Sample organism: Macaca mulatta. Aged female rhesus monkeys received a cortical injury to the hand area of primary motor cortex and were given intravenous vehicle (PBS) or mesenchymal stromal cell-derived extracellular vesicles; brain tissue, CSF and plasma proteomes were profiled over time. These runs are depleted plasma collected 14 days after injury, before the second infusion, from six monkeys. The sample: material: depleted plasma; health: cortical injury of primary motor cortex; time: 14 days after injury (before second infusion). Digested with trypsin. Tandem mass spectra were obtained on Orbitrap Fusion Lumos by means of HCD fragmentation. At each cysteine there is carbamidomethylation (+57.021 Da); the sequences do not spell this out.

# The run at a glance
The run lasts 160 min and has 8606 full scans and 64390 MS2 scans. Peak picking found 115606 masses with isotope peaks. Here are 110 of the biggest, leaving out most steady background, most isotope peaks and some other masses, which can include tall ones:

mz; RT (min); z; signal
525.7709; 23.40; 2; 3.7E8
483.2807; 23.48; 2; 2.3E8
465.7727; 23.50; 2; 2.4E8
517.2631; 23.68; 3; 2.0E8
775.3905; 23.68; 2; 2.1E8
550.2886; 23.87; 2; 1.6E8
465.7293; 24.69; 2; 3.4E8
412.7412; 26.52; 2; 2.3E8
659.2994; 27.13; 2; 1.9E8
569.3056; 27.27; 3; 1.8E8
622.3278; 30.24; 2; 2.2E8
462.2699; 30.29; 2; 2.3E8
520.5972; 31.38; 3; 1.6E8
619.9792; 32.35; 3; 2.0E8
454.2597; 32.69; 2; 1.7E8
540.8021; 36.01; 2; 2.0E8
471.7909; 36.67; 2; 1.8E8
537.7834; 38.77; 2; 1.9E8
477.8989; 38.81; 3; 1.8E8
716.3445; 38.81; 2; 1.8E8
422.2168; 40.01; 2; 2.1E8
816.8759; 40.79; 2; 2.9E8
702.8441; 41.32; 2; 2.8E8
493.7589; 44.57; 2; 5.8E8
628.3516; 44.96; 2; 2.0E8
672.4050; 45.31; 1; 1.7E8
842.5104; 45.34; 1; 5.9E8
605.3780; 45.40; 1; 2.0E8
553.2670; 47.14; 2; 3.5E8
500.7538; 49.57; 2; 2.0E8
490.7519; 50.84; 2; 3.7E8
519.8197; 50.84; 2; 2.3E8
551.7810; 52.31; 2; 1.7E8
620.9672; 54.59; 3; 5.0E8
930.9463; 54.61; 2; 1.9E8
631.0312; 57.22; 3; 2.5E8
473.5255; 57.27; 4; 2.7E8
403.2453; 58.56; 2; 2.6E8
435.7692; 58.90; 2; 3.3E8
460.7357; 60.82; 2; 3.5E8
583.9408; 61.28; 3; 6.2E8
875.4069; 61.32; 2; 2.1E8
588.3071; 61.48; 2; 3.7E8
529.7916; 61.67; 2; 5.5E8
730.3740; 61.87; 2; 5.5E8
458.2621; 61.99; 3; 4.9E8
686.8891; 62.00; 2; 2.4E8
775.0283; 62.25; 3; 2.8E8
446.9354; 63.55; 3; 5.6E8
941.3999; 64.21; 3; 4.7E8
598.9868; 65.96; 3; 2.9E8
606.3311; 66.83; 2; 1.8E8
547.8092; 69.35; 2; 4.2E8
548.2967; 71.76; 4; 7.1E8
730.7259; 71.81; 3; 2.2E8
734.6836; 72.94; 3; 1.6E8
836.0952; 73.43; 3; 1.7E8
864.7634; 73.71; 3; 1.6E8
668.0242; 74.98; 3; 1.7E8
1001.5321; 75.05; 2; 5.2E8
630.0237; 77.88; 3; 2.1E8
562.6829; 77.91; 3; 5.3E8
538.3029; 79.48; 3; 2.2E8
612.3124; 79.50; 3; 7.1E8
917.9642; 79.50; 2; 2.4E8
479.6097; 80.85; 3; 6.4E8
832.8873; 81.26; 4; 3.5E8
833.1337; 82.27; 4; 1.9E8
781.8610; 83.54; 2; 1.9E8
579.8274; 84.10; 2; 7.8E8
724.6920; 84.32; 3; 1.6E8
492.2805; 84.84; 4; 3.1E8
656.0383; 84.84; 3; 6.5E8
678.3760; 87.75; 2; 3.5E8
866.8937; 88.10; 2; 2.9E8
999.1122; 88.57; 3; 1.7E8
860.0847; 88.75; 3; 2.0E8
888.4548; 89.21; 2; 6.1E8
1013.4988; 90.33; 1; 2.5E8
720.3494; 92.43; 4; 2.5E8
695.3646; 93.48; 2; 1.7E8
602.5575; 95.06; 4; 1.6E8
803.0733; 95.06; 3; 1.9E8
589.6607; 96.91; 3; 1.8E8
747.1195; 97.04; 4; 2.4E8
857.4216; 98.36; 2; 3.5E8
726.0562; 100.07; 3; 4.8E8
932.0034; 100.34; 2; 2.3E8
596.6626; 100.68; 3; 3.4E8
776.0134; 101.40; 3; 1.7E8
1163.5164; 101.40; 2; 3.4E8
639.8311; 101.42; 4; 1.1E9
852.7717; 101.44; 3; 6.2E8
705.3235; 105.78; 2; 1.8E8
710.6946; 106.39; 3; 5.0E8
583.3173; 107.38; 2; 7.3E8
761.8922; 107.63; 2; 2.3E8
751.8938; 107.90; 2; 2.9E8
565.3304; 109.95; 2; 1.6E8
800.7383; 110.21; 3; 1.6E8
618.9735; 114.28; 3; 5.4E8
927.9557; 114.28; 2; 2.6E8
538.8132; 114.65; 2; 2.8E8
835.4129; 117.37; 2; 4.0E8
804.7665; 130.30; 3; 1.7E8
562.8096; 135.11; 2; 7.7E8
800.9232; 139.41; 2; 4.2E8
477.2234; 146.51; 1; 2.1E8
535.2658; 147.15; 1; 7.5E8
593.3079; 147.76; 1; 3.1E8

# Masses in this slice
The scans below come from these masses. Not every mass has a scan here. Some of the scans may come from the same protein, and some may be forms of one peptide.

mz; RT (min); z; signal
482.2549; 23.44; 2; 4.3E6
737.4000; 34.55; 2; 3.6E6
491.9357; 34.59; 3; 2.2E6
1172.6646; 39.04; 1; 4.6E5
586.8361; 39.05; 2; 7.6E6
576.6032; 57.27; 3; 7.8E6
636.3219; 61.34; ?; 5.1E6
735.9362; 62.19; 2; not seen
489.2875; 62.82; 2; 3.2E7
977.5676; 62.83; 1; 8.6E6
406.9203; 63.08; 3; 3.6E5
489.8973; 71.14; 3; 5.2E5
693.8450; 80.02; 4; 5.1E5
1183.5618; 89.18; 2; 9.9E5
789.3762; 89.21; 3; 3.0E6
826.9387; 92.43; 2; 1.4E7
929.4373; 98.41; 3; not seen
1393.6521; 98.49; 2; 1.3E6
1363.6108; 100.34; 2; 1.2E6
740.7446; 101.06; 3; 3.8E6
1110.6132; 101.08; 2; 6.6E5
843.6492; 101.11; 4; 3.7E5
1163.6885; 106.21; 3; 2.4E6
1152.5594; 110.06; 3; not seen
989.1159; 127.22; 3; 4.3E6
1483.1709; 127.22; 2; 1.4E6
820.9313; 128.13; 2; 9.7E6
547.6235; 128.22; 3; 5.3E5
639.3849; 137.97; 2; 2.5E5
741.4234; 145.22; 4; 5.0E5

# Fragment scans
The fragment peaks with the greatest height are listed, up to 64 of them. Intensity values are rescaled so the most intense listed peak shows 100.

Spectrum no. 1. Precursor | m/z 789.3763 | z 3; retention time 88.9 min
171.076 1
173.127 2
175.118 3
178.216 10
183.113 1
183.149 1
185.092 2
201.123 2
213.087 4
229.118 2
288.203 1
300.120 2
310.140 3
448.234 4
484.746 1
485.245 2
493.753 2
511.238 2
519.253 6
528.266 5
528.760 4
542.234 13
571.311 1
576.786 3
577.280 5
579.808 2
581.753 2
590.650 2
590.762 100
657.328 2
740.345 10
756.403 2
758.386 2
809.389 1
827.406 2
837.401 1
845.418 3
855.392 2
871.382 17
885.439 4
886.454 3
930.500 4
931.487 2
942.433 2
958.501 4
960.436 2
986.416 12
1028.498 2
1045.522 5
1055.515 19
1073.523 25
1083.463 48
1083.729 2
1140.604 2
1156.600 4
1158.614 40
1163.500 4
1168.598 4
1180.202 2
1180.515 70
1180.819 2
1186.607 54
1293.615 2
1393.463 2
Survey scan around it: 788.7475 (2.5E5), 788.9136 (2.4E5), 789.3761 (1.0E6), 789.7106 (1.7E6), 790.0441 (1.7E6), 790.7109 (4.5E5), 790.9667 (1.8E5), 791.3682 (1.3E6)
Labelled peaks:
m/z 175.118: y1
m/z 185.092: internal-PD-CO
m/z 201.123: a2
m/z 213.087: internal-PD
m/z 229.118: b2
m/z 288.203: y2
m/z 310.140: internal-PPD
m/z 448.234: y3
m/z 484.746: b9-H2O++
m/z 485.245: b9-H2O++ isotope
m/z 493.753: b9++
m/z 528.266: b10-H2O++
m/z 528.760: b10-NH3++
m/z 542.234: y8++
m/z 577.280: y4
m/z 581.753: y9-H2O++
m/z 590.762: y9++
m/z 740.345: y5
m/z 756.403: b7
m/z 871.382: y6
m/z 885.439: b8
m/z 986.416: y7
m/z 1055.515: b10-H2O
m/z 1073.523: b10
m/z 1083.463: y8
m/z 1158.614: a11
m/z 1163.500: y9-NH3
m/z 1168.598: b11-H2O
m/z 1180.515: y9
m/z 1186.607: b11
m/z 1293.615: y10
Best hit: LDGNRISETSLPPDMYECLR (99%)

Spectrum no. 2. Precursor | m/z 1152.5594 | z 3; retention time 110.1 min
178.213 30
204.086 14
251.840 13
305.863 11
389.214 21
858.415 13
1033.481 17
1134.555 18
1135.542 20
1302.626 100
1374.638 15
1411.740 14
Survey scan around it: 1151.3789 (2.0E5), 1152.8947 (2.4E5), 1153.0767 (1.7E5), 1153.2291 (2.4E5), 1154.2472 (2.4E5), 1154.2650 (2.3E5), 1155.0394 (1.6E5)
Labelled peaks:
m/z 389.214: y3
m/z 1033.481: y10
m/z 1134.555: y11
m/z 1302.626: y13
Best hit: KPWEKLVSVTCDFFESQAPATGSENSAVNQK isolated at M+1 (60%) or another sequence or form (40%)

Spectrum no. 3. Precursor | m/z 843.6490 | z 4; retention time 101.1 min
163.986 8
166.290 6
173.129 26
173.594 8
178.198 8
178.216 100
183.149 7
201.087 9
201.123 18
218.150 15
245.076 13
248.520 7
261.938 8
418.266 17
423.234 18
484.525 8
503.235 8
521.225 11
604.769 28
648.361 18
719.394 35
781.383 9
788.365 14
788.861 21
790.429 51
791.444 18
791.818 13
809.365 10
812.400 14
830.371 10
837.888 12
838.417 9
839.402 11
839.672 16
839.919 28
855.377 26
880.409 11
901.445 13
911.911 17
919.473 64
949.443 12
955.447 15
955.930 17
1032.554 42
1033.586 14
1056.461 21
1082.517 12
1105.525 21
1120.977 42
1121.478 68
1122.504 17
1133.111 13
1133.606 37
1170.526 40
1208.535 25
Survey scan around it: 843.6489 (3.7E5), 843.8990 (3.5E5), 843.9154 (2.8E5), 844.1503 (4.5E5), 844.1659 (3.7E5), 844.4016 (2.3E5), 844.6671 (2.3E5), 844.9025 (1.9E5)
Labelled peaks:
m/z 201.087: internal-EA
m/z 201.123: y2-NH3
m/z 218.150: y2
m/z 245.076: internal-DE
m/z 418.266: y4
m/z 604.769: b10++
m/z 648.361: y6
m/z 719.394: y7
m/z 788.861: b14-H2O++
m/z 790.429: y8
m/z 839.402: precursor-NH3++++
m/z 855.377: b15++
m/z 880.409: b7
m/z 911.911: b16++
m/z 919.473: y9
m/z 955.447: b17++
m/z 1032.554: y10
m/z 1056.461: b19++
m/z 1082.517: y21++
m/z 1120.977: b20++
m/z 1121.478: b20++ isotope
m/z 1170.526: b21++
m/z 1208.535: b10
Best hit: IHRTCPDCPAPTSTDLSSDEVLEAATESLAK (90%)

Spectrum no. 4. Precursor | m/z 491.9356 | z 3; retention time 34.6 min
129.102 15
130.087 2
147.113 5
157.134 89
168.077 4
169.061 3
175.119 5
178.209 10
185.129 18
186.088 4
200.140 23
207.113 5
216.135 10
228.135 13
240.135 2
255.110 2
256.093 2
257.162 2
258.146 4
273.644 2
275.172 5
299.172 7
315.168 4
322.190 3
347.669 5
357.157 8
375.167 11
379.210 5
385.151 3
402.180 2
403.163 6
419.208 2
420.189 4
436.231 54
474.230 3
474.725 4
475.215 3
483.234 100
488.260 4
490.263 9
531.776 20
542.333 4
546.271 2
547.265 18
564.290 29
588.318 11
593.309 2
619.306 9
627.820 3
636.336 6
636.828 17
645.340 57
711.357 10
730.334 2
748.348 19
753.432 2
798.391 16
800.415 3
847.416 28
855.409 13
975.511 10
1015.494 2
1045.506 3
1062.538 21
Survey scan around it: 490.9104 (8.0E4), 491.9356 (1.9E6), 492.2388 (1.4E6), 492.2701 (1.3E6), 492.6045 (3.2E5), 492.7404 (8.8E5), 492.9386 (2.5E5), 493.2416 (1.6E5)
Labelled peaks:
m/z 129.102: y1-H2O
m/z 130.087: y1-NH3
m/z 147.113: y1
m/z 157.134: a2
m/z 185.129: b2
m/z 200.140: internal-IN-CO
m/z 216.135: internal-SK
m/z 228.135: internal-IN
m/z 257.162: y2-H2O
m/z 258.146: y2-NH3
m/z 275.172: y2
m/z 299.172: b3
m/z 315.168: internal-NLS
m/z 488.260: y8++
m/z 490.263: y4
m/z 531.776: y9++
m/z 588.318: y10++
m/z 619.306: y5
m/z 636.336: y11-H2O++
m/z 636.828: y11-NH3++
m/z 645.340: y11++
m/z 730.334: y6-H2O
m/z 748.348: y6
m/z 847.416: y7
m/z 975.511: y8
m/z 1062.538: y9
Best hit: AINLSKVEESQQK (99%)
Probable second peptide in the scan: QGSFQGGFR, 2+, precursor 492.24. Ions: y1 175.119, b2 186.088, y2 322.190, y3 379.210, b4 420.189, y4 436.231, y5 564.290, y6 711.357, y7 798.391, y8 855.409

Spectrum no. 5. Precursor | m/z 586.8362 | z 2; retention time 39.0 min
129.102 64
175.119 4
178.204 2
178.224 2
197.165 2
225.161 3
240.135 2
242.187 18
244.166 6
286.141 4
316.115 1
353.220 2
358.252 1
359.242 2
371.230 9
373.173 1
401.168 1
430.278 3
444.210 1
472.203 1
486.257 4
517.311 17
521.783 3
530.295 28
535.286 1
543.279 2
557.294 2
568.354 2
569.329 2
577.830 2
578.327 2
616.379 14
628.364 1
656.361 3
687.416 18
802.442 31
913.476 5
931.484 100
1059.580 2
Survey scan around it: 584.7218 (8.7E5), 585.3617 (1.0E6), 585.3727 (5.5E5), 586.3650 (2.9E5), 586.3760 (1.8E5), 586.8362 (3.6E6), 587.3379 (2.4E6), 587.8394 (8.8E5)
Labelled peaks:
m/z 175.119: y1
m/z 225.161: b2-NH3
m/z 242.187: b2
m/z 286.141: internal-DAV
m/z 316.115: internal-EDA
m/z 353.220: b3-H2O
m/z 359.242: y3
m/z 371.230: b3
m/z 373.173: internal-KED
m/z 430.278: y4
m/z 444.210: internal-KEDA
m/z 486.257: b4
m/z 517.311: y5
m/z 521.783: y10-NH3++
m/z 530.295: y10++
m/z 557.294: b5
m/z 577.830: precursor-H2O++
m/z 578.327: precursor-NH3++
m/z 616.379: y6
m/z 628.364: a6
m/z 656.361: b6
m/z 687.416: y7
m/z 802.442: y8
m/z 913.476: y9-H2O
m/z 931.484: y9
m/z 1059.580: y10
Best hit: LKEDAVSAALR (99%)

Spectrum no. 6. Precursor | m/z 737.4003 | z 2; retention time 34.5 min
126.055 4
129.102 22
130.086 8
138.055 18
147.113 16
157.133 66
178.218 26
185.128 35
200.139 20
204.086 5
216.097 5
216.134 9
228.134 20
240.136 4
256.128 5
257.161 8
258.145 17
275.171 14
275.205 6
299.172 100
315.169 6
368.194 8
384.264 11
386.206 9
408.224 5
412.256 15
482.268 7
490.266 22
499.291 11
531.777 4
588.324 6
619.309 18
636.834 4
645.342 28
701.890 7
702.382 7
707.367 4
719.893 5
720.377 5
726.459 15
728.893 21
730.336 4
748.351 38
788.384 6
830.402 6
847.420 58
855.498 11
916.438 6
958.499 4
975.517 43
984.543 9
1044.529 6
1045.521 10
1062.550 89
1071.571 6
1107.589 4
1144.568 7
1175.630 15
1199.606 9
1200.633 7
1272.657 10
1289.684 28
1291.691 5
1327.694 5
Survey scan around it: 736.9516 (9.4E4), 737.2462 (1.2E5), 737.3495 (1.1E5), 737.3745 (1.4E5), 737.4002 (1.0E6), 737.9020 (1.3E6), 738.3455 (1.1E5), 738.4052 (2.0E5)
The same neutral mass as scan 4, in a different charge state and at about the same time. Recurring here: scan 4's y5, y6, y7, y8, y9, y9++, y10++ and y11++.
Labelled peaks:
m/z 129.102: y1-H2O
m/z 130.086: y1-NH3
m/z 147.113: y1
m/z 157.133: a2
m/z 185.128: b2
m/z 200.139: internal-IN-CO
m/z 216.097: internal-SQ
m/z 216.134: internal-SK
m/z 228.134: internal-IN
m/z 257.161: y2-H2O
m/z 258.145: y2-NH3
m/z 275.171: y2
m/z 299.172: b3
m/z 315.169: internal-NLS
m/z 384.264: a4
m/z 386.206: y3-NH3
m/z 412.256: b4
m/z 482.268: b5-NH3
m/z 490.266: y4
m/z 499.291: b5
m/z 531.777: y9++
m/z 588.324: y10++
m/z 619.309: y5
m/z 636.834: y11-NH3++
m/z 645.342: y11++
m/z 701.890: y12++
m/z 726.459: b7
m/z 728.893: precursor-NH3++
m/z 730.336: y6-H2O
m/z 748.351: y6
m/z 830.402: y7-NH3
m/z 847.420: y7
m/z 855.498: b8
m/z 958.499: y8-NH3
m/z 975.517: y8
m/z 984.543: b9
m/z 1044.529: y9-H2O
m/z 1045.521: y9-NH3
m/z 1062.550: y9
m/z 1071.571: b10
m/z 1175.630: y10
m/z 1272.657: y11-NH3
m/z 1289.684: y11
m/z 1327.694: b12
Best hit: AINLSKVEESQQK (99%)

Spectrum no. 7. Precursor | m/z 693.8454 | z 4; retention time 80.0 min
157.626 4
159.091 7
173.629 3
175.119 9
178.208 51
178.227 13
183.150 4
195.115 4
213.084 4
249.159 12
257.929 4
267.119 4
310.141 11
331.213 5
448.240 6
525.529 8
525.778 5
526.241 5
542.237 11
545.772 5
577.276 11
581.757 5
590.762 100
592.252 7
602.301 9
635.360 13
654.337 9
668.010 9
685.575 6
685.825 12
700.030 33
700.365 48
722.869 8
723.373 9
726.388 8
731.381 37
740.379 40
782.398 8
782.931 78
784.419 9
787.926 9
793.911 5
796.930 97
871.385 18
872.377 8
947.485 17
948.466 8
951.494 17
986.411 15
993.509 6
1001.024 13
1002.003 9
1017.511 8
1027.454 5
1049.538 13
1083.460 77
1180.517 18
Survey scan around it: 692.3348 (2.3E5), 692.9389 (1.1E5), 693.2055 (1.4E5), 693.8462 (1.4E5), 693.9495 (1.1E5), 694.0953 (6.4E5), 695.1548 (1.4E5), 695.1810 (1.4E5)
Against scan 1, the neutral mass is about 406.25 Da heavier. Recurring here: scan 1's y3, y4, y6, y7, y8, y8++, y9 and y9++. Moved by the same mass: scan 1's b2 to 635.360 (b5 here).
Labelled peaks:
m/z 175.119: y1
m/z 195.115: internal-PP
m/z 310.141: internal-PPD
m/z 448.240: y3
m/z 542.237: y8++
m/z 577.276: y4
m/z 581.757: y9-H2O++
m/z 590.762: y9++
m/z 635.360: b5
m/z 731.381: b13-H2O++
m/z 740.379: b13++
m/z 787.926: b14-H2O++
m/z 796.930: b14++
m/z 871.385: y6
m/z 951.494: b17++
m/z 986.411: y7
m/z 1083.460: y8
m/z 1180.517: y9
Best hit: HLRLDGNRISETSLPPDMYECLR (90%)

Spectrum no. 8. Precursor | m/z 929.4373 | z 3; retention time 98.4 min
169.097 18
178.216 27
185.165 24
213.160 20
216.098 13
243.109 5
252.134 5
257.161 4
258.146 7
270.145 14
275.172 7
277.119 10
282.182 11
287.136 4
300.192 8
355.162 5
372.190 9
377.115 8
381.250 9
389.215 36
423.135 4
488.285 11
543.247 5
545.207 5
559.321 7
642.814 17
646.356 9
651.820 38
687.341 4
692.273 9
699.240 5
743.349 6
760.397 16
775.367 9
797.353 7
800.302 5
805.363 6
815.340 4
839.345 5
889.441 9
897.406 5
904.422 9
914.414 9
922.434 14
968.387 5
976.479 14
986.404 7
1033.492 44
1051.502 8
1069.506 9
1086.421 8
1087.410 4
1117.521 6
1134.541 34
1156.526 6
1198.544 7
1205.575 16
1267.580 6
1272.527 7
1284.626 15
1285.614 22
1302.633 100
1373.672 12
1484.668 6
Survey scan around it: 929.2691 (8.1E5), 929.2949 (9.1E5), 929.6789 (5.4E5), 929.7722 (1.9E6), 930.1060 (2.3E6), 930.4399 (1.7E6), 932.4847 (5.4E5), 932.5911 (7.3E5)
Labelled peaks:
m/z 169.097: internal-AP
m/z 185.165: a2
m/z 213.160: b2
m/z 216.098: internal-SQ
m/z 243.109: internal-NQ
m/z 252.134: internal-PAT-H2O
m/z 257.161: y2-H2O
m/z 258.146: y2-NH3
m/z 270.145: internal-PAT
m/z 275.172: y2
m/z 277.119: internal-FE
m/z 282.182: b3-H2O
m/z 287.136: internal-SQA
m/z 300.192: b3
m/z 372.190: y3-NH3
m/z 377.115: internal-TCD
m/z 381.250: b4-H2O
m/z 389.215: y3
m/z 423.135: internal-CDF
m/z 488.285: y4
m/z 559.321: y5
m/z 642.814: y13-H2O++
m/z 646.356: y6
m/z 651.820: y13++
m/z 687.341: y14++
m/z 760.397: y7
m/z 775.367: b7
m/z 889.441: y8
m/z 904.422: b8-H2O
m/z 922.434: b8
m/z 976.479: y9
m/z 1033.492: y10
m/z 1051.502: b9-H2O
m/z 1069.506: b9
m/z 1117.521: y11-NH3
m/z 1134.541: y11
m/z 1198.544: b10
m/z 1205.575: y12
m/z 1267.580: b11-H2O
m/z 1284.626: y13-H2O
m/z 1285.614: y13-NH3
m/z 1302.633: y13
m/z 1373.672: y14
m/z 1484.668: b13
Best hit: LVSVTCDFFESQAPATGSENSAVNQK (99%)

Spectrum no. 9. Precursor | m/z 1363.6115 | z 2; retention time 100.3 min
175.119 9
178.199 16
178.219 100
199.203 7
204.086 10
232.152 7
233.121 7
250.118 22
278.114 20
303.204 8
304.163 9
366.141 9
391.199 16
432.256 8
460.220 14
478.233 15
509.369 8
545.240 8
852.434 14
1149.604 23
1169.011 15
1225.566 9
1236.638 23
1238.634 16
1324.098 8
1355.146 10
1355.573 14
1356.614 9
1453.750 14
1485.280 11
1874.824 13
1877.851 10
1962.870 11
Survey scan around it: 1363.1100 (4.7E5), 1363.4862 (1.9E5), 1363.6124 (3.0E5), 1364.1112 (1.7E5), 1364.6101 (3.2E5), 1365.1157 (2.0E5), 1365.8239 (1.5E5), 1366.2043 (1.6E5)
Labelled peaks: -
Best hit: none found
A peptide near this m/z would explain some peaks: NYLSMVGSCCTSESPTVCFLKER, 2+, precursor 1363.11. Ions: y1 175.119, b2 278.114, y2 304.163, b3 391.199, y3 432.256, b4 478.233, y6 852.434, y9 1149.604, y10 1236.638

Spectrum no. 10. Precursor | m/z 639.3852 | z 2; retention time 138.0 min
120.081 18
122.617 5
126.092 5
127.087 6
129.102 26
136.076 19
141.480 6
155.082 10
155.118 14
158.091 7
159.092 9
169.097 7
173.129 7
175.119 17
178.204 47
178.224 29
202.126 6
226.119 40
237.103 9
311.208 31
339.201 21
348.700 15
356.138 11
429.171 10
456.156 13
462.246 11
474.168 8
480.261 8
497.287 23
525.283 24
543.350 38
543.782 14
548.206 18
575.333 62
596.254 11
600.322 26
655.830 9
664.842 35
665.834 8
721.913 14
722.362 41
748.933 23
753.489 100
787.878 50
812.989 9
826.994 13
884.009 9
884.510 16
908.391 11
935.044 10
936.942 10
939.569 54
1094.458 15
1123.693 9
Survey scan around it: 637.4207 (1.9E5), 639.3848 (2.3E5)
Labelled peaks:
m/z 127.087: a2
m/z 129.102: y1-H2O
m/z 155.082: b2
m/z 159.092: imm(W)
m/z 226.119: b3
m/z 311.208: a4
m/z 339.201: b4
m/z 497.287: a5
m/z 525.283: b5
m/z 543.350: y5
m/z 753.489: y7
m/z 939.569: y8
m/z 1123.693: y10
Best hit: GPALWPLPLSVK (90%)

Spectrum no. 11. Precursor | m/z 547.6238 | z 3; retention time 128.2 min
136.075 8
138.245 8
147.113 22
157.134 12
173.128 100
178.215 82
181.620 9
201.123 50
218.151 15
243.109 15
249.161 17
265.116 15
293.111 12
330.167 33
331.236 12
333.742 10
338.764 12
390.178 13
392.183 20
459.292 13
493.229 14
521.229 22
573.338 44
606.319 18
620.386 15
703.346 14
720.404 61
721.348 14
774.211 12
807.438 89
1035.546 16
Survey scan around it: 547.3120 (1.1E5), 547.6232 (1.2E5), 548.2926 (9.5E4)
Labelled peaks:
m/z 136.075: imm(Y)
m/z 147.113: y1
m/z 173.128: a2
m/z 201.123: b2
m/z 218.151: y2
m/z 243.109: internal-NQ
m/z 330.167: b3
m/z 331.236: y3
m/z 390.178: internal-FNQ
m/z 392.183: internal-YLD
m/z 459.292: y4
m/z 493.229: b4
m/z 521.229: internal-EYLD
m/z 573.338: y5
m/z 606.319: b5
m/z 720.404: y6
m/z 721.348: b6
m/z 807.438: y7
m/z 1035.546: y9
Best hit: SLEYLDLSFNQIAK (99%)

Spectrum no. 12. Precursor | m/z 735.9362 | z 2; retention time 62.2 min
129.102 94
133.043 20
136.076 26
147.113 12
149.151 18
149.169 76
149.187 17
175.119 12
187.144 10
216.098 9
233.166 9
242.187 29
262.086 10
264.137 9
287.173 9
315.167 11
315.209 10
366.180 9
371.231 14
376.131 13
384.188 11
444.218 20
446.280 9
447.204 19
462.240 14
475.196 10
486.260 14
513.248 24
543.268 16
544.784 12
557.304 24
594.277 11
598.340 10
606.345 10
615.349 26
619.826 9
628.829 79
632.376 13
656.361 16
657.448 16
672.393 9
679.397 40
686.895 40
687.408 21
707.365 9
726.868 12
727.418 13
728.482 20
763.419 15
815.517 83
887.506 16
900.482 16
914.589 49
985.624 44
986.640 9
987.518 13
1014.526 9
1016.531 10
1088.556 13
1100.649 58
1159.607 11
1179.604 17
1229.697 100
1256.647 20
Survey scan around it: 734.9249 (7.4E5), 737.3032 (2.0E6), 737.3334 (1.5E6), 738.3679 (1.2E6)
Relative to scan 5, this peptide measures about 298.20 Da heavier. Shared peaks include that scan's b2, b3, b4, b5 and b6. Moved by the same mass: that scan's y3 to 657.448 (y6 here), y4 to 728.482 (y7 here), y5 to 815.517 (y8 here), y6 to 914.589 (y9 here), y7 to 985.624 (y10 here).
Labelled peaks:
m/z 129.102: y1-H2O
m/z 147.113: y1
m/z 242.187: b2
m/z 371.231: b3
m/z 486.260: b4
m/z 557.304: b5
m/z 606.345: b12++
m/z 615.349: y12++
m/z 656.361: b6
m/z 657.448: y6
m/z 679.397: y13++
m/z 727.418: precursor-NH3++
m/z 728.482: y7
m/z 815.517: y8
m/z 914.589: y9
m/z 985.624: y10
m/z 1100.649: y11
m/z 1229.697: y12
Best hit: LKEDAVSAALRGLK (99%)

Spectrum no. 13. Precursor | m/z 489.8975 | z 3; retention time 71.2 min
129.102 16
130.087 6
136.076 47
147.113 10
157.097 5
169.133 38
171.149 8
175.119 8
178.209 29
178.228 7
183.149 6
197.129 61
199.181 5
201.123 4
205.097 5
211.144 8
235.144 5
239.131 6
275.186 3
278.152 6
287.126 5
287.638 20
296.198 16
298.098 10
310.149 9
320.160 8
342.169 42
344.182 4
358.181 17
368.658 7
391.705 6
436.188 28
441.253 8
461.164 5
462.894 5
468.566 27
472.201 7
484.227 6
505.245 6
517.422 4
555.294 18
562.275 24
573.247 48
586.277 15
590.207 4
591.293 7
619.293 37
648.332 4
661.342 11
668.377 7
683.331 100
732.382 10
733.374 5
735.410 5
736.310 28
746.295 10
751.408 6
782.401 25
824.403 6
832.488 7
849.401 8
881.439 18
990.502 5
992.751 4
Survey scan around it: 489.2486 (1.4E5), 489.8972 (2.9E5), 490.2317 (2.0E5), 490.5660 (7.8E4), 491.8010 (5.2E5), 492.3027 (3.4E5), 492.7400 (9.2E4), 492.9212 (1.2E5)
Labelled peaks: -
Best hit: no reliable match

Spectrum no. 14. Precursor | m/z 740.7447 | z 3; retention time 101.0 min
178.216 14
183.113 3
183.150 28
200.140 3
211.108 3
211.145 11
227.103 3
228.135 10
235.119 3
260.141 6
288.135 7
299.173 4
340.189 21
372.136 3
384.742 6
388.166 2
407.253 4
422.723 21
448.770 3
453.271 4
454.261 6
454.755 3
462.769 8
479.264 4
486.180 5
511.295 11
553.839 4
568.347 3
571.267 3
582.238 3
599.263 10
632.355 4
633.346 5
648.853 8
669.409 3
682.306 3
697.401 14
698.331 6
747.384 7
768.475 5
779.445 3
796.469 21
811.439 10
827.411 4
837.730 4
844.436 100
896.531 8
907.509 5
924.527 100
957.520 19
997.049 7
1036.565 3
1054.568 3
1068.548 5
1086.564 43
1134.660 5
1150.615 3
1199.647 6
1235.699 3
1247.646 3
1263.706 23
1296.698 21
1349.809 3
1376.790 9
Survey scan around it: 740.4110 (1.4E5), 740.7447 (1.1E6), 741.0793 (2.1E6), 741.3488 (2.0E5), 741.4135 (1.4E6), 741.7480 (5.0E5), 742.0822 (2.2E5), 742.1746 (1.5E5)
Labelled peaks:
m/z 183.150: internal-PI-CO
m/z 200.140: a2
m/z 211.108: b2-NH3
m/z 211.145: internal-PI
m/z 228.135: b2
m/z 299.173: b3
m/z 340.189: internal-PIE
m/z 372.136: internal-PNC
m/z 388.166: internal-CNL
m/z 422.723: y7++
m/z 453.271: internal-PIEL
m/z 462.769: b8++
m/z 479.264: y8++
m/z 486.180: internal-PNCN
m/z 511.295: b9++
m/z 599.263: internal-PNCNL
m/z 632.355: b11++
m/z 633.346: y5
m/z 648.853: y11++
m/z 669.409: a6
m/z 697.401: b6
m/z 698.331: internal-PNCNLV
m/z 747.384: y6
m/z 768.475: a7
m/z 779.445: b7-NH3
m/z 796.469: b7
m/z 827.411: y7-NH3
m/z 844.436: y7
m/z 896.531: a8
m/z 907.509: b8-NH3
m/z 924.527: b8
m/z 957.520: y8
m/z 997.049: y17++
m/z 1068.548: y9-H2O
m/z 1086.564: y9
m/z 1134.660: b10
m/z 1199.647: y10
m/z 1263.706: b11
m/z 1296.698: y11
m/z 1376.790: b12
Best hit: LNALREVQPIELPNCNLVK (99%)

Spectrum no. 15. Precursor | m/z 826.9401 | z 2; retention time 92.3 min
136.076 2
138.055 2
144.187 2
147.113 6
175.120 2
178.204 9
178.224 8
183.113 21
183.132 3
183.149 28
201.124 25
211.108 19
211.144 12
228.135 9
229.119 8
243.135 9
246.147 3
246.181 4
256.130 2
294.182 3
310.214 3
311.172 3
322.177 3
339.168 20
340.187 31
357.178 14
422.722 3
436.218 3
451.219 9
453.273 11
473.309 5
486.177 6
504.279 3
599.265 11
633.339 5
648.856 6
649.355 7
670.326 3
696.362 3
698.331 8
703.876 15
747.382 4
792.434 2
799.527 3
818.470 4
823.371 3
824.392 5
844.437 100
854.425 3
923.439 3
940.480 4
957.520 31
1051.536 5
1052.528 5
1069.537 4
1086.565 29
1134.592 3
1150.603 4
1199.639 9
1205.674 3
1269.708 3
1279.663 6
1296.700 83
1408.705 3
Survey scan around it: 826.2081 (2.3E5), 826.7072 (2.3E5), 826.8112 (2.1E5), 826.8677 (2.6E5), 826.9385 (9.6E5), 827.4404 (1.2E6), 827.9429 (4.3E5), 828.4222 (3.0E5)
Relative to scan 14, the neutral mass is about 567.35 Da lighter. The peaks in common include scan 14's y6, y7, y7++, y8, y9, y10, y11 and y11++. Moved by the same mass: that scan's b7 to 229.119 (b2 here), b8 to 357.178 (b3 here), b11 to 696.362 (b6 here).
Labelled peaks:
m/z 147.113: y1
m/z 183.149: internal-PI-CO
m/z 201.124: a2
m/z 211.108: b2-H2O
m/z 211.144: internal-PI
m/z 228.135: internal-VQ
m/z 229.119: b2
m/z 243.135: internal-IE
m/z 246.181: y2
m/z 322.177: internal-PIE-H2O
m/z 339.168: b3-H2O
m/z 340.187: internal-PIE
m/z 357.178: b3
m/z 422.722: y7++
m/z 436.218: b4-H2O
m/z 453.273: internal-PIEL
m/z 473.309: y4
m/z 486.177: internal-PNCN
m/z 599.265: internal-PNCNL
m/z 633.339: y5
m/z 648.856: y11++
m/z 649.355: y11++ isotope
m/z 696.362: b6
m/z 698.331: internal-PNCNLV
m/z 703.876: y12-H2O++
m/z 747.382: y6
m/z 844.437: y7
m/z 957.520: y8
m/z 1069.537: y9-NH3
m/z 1086.565: y9
m/z 1199.639: y10
m/z 1279.663: y11-NH3
m/z 1296.700: y11
Best hit: EVQPIELPNCNLVK (99%)

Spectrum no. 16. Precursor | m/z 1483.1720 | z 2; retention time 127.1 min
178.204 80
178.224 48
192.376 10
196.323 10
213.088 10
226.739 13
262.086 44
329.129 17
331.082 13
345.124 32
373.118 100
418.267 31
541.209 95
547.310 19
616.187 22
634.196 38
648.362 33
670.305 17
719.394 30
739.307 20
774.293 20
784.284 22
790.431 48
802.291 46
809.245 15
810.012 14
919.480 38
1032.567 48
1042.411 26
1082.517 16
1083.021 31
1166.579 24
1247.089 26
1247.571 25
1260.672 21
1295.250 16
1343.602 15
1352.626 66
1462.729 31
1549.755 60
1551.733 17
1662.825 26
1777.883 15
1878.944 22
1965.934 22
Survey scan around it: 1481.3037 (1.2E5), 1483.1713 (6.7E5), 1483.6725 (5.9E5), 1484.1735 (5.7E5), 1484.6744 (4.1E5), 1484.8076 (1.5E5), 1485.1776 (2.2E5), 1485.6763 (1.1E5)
Relative to scan 3, the neutral mass is about 406.24 Da lighter. Recurring here: that scan's y4, y6, y7, y8, y9, y10 and y21++. Shifted by that mass: scan 3's b10 to 802.291 (b7 here).
Labelled peaks:
m/z 213.088: internal-PD
m/z 262.086: b2
m/z 329.129: internal-CPA
m/z 373.118: internal-CPD
m/z 418.267: y4
m/z 541.209: internal-PDCPA
m/z 547.310: y5
m/z 616.187: b5-H2O
m/z 634.196: b5
m/z 648.362: y6
m/z 719.394: y7
m/z 774.293: a7
m/z 784.284: b7-H2O
m/z 790.431: y8
m/z 802.291: b7
m/z 919.480: y9
m/z 1032.567: y10
m/z 1082.517: y21++
m/z 1083.021: y21++ isotope
m/z 1166.579: y23++
m/z 1260.672: y12
m/z 1343.602: y26-H2O++
m/z 1352.626: y26++
m/z 1462.729: y14
m/z 1549.755: y15
m/z 1662.825: y16
m/z 1777.883: y17
m/z 1878.944: y18
m/z 1965.934: y19
Best hit: TCPDCPAPTSTDLSSDEVLEAATESLAK (99%)

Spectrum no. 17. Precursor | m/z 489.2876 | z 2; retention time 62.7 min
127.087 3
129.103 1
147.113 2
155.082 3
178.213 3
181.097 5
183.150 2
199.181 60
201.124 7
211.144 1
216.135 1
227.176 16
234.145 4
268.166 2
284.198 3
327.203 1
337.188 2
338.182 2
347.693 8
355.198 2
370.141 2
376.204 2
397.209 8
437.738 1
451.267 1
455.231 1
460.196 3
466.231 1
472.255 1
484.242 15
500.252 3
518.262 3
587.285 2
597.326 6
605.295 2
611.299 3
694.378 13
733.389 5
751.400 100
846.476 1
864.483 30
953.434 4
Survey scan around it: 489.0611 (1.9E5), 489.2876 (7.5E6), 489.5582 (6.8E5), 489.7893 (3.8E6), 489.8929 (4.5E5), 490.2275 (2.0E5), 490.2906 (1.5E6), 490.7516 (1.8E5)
Labelled peaks:
m/z 127.087: internal-GP-CO
m/z 129.103: y1-H2O
m/z 147.113: y1
m/z 155.082: internal-GP
m/z 183.150: internal-PL-CO
m/z 199.181: a2
m/z 201.124: internal-LS
m/z 211.144: internal-PL
m/z 216.135: y2-H2O
m/z 227.176: b2
m/z 234.145: y2
m/z 268.166: internal-LGP
m/z 284.198: b3
m/z 347.693: y6++
m/z 355.198: internal-GPLS
m/z 376.204: y7++
m/z 397.209: y3
m/z 466.231: y4-H2O
m/z 484.242: y4
m/z 597.326: y5
m/z 694.378: y6
m/z 733.389: y7-H2O
m/z 751.400: y7
m/z 846.476: y8-H2O
m/z 864.483: y8
Best hit: ILGPLSYSK (99%)

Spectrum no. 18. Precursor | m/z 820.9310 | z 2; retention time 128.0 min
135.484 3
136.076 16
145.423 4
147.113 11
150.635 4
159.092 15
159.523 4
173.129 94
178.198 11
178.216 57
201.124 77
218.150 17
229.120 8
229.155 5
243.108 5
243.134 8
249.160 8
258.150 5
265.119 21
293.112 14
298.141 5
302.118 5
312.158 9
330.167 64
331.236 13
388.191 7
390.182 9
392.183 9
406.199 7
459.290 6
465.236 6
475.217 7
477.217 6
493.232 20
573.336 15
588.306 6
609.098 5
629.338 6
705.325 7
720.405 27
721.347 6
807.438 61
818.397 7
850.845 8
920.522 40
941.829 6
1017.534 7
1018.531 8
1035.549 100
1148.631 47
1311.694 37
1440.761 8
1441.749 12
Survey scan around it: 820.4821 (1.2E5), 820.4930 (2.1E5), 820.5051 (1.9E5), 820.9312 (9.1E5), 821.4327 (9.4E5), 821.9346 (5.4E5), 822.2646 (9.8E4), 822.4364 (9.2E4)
Same neutral mass as scan 11, in a different charge state and at about the same time. The peaks in common include scan 11's y1, y2, y3, y4, y5, y6, y7 and y9.
Labelled peaks:
m/z 136.076: imm(Y)
m/z 147.113: y1
m/z 173.129: a2
m/z 201.124: b2
m/z 218.150: y2
m/z 229.120: internal-LD
m/z 243.108: internal-NQ
m/z 243.134: internal-LE
m/z 265.119: internal-EY-CO
m/z 293.112: internal-EY
m/z 312.158: b3-H2O
m/z 330.167: b3
m/z 331.236: y3
m/z 392.183: internal-YLD
m/z 406.199: internal-LEY
m/z 459.290: y4
m/z 465.236: a4
m/z 475.217: b4-H2O
m/z 493.232: b4
m/z 573.336: y5
m/z 588.306: b5-H2O
m/z 720.405: y6
m/z 721.347: b6
m/z 807.438: y7
m/z 920.522: y8
m/z 1017.534: y9-H2O
m/z 1018.531: y9-NH3
m/z 1035.549: y9
m/z 1148.631: y10
m/z 1311.694: y11
Best hit: SLEYLDLSFNQIAK (99%)

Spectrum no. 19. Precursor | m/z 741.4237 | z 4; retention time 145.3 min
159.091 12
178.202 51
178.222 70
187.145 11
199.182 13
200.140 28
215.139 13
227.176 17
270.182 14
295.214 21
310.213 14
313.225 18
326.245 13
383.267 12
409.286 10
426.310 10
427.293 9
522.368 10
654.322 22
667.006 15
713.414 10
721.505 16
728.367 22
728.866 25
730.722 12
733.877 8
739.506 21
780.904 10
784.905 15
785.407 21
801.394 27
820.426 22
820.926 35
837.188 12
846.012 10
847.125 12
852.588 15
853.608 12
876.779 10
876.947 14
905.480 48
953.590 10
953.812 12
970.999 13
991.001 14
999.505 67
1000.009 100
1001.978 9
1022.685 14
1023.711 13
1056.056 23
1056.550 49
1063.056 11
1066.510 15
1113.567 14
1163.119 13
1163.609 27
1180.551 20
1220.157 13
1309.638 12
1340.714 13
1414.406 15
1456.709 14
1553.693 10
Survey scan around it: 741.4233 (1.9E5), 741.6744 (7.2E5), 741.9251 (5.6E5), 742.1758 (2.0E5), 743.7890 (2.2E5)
Labelled peaks:
m/z 200.140: b2
m/z 295.214: b3-H2O
m/z 313.225: b3
m/z 326.245: internal-LIV
m/z 409.286: b4-NH3
m/z 426.310: b4
m/z 427.293: internal-IVLT
m/z 654.322: y5
m/z 721.505: b7-H2O
m/z 728.367: y11++
m/z 728.866: y11++ isotope
m/z 739.506: b7
m/z 784.905: y12++
m/z 785.407: y12++ isotope
m/z 801.394: y6
m/z 820.426: y13++
m/z 820.926: y13++ isotope
m/z 852.588: b8
m/z 905.480: y15++
m/z 970.999: y16++
m/z 991.001: y17-NH3++
m/z 999.505: y17++
m/z 1000.009: y17++ isotope
m/z 1022.685: b10
m/z 1056.056: y18++
m/z 1056.550: y18++ isotope
m/z 1066.510: y8
m/z 1163.119: y20++
m/z 1180.551: y9
Best hit: AKLIVLTLLGMGLALFKNHQFSYQTR (99%)

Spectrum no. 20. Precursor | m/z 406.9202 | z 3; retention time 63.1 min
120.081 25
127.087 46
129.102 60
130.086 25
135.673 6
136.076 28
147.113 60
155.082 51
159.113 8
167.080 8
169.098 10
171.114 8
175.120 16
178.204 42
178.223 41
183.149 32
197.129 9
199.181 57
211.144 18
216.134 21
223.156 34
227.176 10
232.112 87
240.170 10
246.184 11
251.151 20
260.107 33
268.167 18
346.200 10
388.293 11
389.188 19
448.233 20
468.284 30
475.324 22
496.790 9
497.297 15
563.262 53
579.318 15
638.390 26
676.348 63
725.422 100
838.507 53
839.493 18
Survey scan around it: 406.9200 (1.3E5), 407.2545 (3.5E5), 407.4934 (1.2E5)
Against scan 17, this peptide measures about 241.18 Da heavier. Recurring here: that scan's b2 and y1. Moved by the same mass, divided by the ion's charge: that scan's y2 to 475.324 (y4 here), y3 to 638.390 (y5 here), y4 to 725.422 (y6 here), y5 to 838.507 (y7 here), y6++ to 468.284 (y8++ here).
Labelled peaks:
m/z 129.102: y1-H2O
m/z 130.086: y1-NH3
m/z 136.076: imm(Y)
m/z 147.113: y1
m/z 199.181: a2
m/z 227.176: b2
m/z 268.167: internal-LGP
m/z 388.293: y3
m/z 468.284: y8++
m/z 475.324: y4
m/z 496.790: y9++
m/z 638.390: y5
m/z 725.422: y6
m/z 838.507: y7
Best hit: ILGPLSYSKIK (99%)

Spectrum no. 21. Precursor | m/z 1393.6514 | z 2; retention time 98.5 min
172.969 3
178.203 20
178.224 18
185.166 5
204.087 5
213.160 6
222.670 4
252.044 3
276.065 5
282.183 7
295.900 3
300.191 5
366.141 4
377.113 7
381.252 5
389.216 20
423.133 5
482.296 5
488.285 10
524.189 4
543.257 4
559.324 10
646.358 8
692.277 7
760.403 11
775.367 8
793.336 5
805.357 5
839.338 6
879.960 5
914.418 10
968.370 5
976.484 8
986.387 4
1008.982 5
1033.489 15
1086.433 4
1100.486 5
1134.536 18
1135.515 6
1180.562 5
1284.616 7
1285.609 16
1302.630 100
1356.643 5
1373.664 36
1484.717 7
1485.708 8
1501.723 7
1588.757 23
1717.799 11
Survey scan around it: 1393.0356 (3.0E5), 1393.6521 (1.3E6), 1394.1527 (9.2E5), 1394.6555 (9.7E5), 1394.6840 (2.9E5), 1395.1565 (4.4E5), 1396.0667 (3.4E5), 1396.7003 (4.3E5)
Same neutral mass as scan 8, at another charge and at about the same time. Shared peaks include scan 8's y5, y6, y7, y9, y10, y11, y13 and y14.
Labelled peaks:
m/z 185.166: a2
m/z 213.160: b2
m/z 276.065: internal-CD
m/z 282.183: b3-H2O
m/z 300.191: b3
m/z 377.113: internal-TCD
m/z 381.252: b4-H2O
m/z 389.216: y3
m/z 423.133: internal-CDF
m/z 482.296: b5-H2O
m/z 488.285: y4
m/z 559.324: y5
m/z 646.358: y6
m/z 760.403: y7
m/z 775.367: b7
m/z 976.484: y9
m/z 1033.489: y10
m/z 1134.536: y11
m/z 1284.616: y13-H2O
m/z 1285.609: y13-NH3
m/z 1302.630: y13
m/z 1356.643: y14-NH3
m/z 1373.664: y14
m/z 1484.717: y15-NH3
m/z 1485.708: y15-NH3 isotope
m/z 1501.723: y15
m/z 1588.757: y16
m/z 1717.799: y17
Best hit: LVSVTCDFFESQAPATGSENSAVNQK (99%)

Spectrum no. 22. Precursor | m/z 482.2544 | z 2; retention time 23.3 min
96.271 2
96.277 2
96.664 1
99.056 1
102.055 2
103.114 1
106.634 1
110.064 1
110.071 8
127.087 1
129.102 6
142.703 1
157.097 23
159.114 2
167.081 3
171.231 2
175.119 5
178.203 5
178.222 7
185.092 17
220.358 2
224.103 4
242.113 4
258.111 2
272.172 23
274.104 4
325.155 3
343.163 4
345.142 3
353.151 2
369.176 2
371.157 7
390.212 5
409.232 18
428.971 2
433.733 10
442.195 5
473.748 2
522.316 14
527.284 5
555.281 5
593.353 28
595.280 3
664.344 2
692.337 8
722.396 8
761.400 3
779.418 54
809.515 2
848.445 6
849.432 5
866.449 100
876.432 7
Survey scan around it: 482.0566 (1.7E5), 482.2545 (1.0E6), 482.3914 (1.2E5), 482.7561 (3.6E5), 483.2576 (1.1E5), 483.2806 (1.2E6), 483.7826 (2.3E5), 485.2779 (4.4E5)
Labelled peaks:
m/z 157.097: a2
m/z 167.081: b2-H2O
m/z 175.119: y1
m/z 185.092: b2
m/z 272.172: y2
m/z 390.212: y8++
m/z 595.280: b7
m/z 664.344: a8
m/z 692.337: b8
m/z 779.418: y8
Best hit: SPPANGAPPR (25%) or PSPANGAPPR (5%) or another sequence or form (70%)
Two adjacent residues could be the other way round.

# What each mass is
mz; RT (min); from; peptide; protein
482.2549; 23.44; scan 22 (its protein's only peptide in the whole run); SPPANGAPPR (only a guess); PRRT2, if the peptide is right (rests on one peptide)
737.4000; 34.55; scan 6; AINLSKVEESQQK; Cystatin fetuin-B-type domain-containing protein (G7MJ29)
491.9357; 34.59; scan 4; AINLSKVEESQQK; Cystatin fetuin-B-type domain-containing protein (G7MJ29)
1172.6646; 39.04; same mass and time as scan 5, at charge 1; LKEDAVSAALR; LUM
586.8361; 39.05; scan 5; LKEDAVSAALR; LUM
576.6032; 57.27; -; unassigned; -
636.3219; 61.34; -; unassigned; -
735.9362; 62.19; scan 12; LKEDAVSAALRGLK; LUM
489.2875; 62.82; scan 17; ILGPLSYSK; LUM
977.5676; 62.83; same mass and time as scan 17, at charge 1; ILGPLSYSK; LUM
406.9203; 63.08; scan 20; ILGPLSYSKIK; LUM
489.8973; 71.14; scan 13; unassigned; -
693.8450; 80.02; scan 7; HLRLDGNRISETSLPPDMYECLR; LUM
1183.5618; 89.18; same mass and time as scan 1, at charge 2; LDGNRISETSLPPDMYECLR; LUM
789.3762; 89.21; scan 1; LDGNRISETSLPPDMYECLR; LUM
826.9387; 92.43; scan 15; EVQPIELPNCNLVK; Paraoxonase (A0A8J8YIF5)
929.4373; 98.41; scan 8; LVSVTCDFFESQAPATGSENSAVNQK; Cystatin fetuin-B-type domain-containing protein (G7MJ29)
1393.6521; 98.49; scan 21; LVSVTCDFFESQAPATGSENSAVNQK; Cystatin fetuin-B-type domain-containing protein (G7MJ29)
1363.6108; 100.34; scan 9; unassigned; -
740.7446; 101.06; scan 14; LNALREVQPIELPNCNLVK; Paraoxonase (A0A8J8YIF5)
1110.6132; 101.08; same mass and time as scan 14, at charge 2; LNALREVQPIELPNCNLVK; Paraoxonase (A0A8J8YIF5)
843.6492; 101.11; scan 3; IHRTCPDCPAPTSTDLSSDEVLEAATESLAK; Cystatin fetuin-B-type domain-containing protein (G7MJ29)
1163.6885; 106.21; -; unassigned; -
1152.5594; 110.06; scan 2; KPWEKLVSVTCDFFESQAPATGSENSAVNQK isolated at M+1 (uncertain); Cystatin fetuin-B-type domain-containing protein (G7MJ29), if the peptide is right
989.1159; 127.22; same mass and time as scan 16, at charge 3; TCPDCPAPTSTDLSSDEVLEAATESLAK; Cystatin fetuin-B-type domain-containing protein (G7MJ29)
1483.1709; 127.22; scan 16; TCPDCPAPTSTDLSSDEVLEAATESLAK; Cystatin fetuin-B-type domain-containing protein (G7MJ29)
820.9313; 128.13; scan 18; SLEYLDLSFNQIAK; LUM
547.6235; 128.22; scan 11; SLEYLDLSFNQIAK; LUM
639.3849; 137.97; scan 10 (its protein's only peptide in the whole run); GPALWPLPLSVK; HEXB (rests on one peptide)
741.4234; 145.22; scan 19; AKLIVLTLLGMGLALFKNHQFSYQTR; Paraoxonase (A0A8J8YIF5)

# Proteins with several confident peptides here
- Scans 1, 5, 7, 11, 12, 17, 18 and 20: 7 peptides of Lumican (LUM, F6PRP0). These scans cover residues 171-198 and 297-330 of its 338 residues.
- Scans 3, 4, 6, 8, 16 and 21: 4 peptides of Cystatin fetuin-B-type domain-containing protein (EGK_11810, G7MJ29). These scans cover residues 147-177 and 249-287 of its 382 residues. Scan 2 may belong here too.
- Scans 14, 15 and 19: 3 peptides of Paraoxonase (EGK_13925, A0A8J8YIF5). These scans cover residues 2-46 of its 355 residues.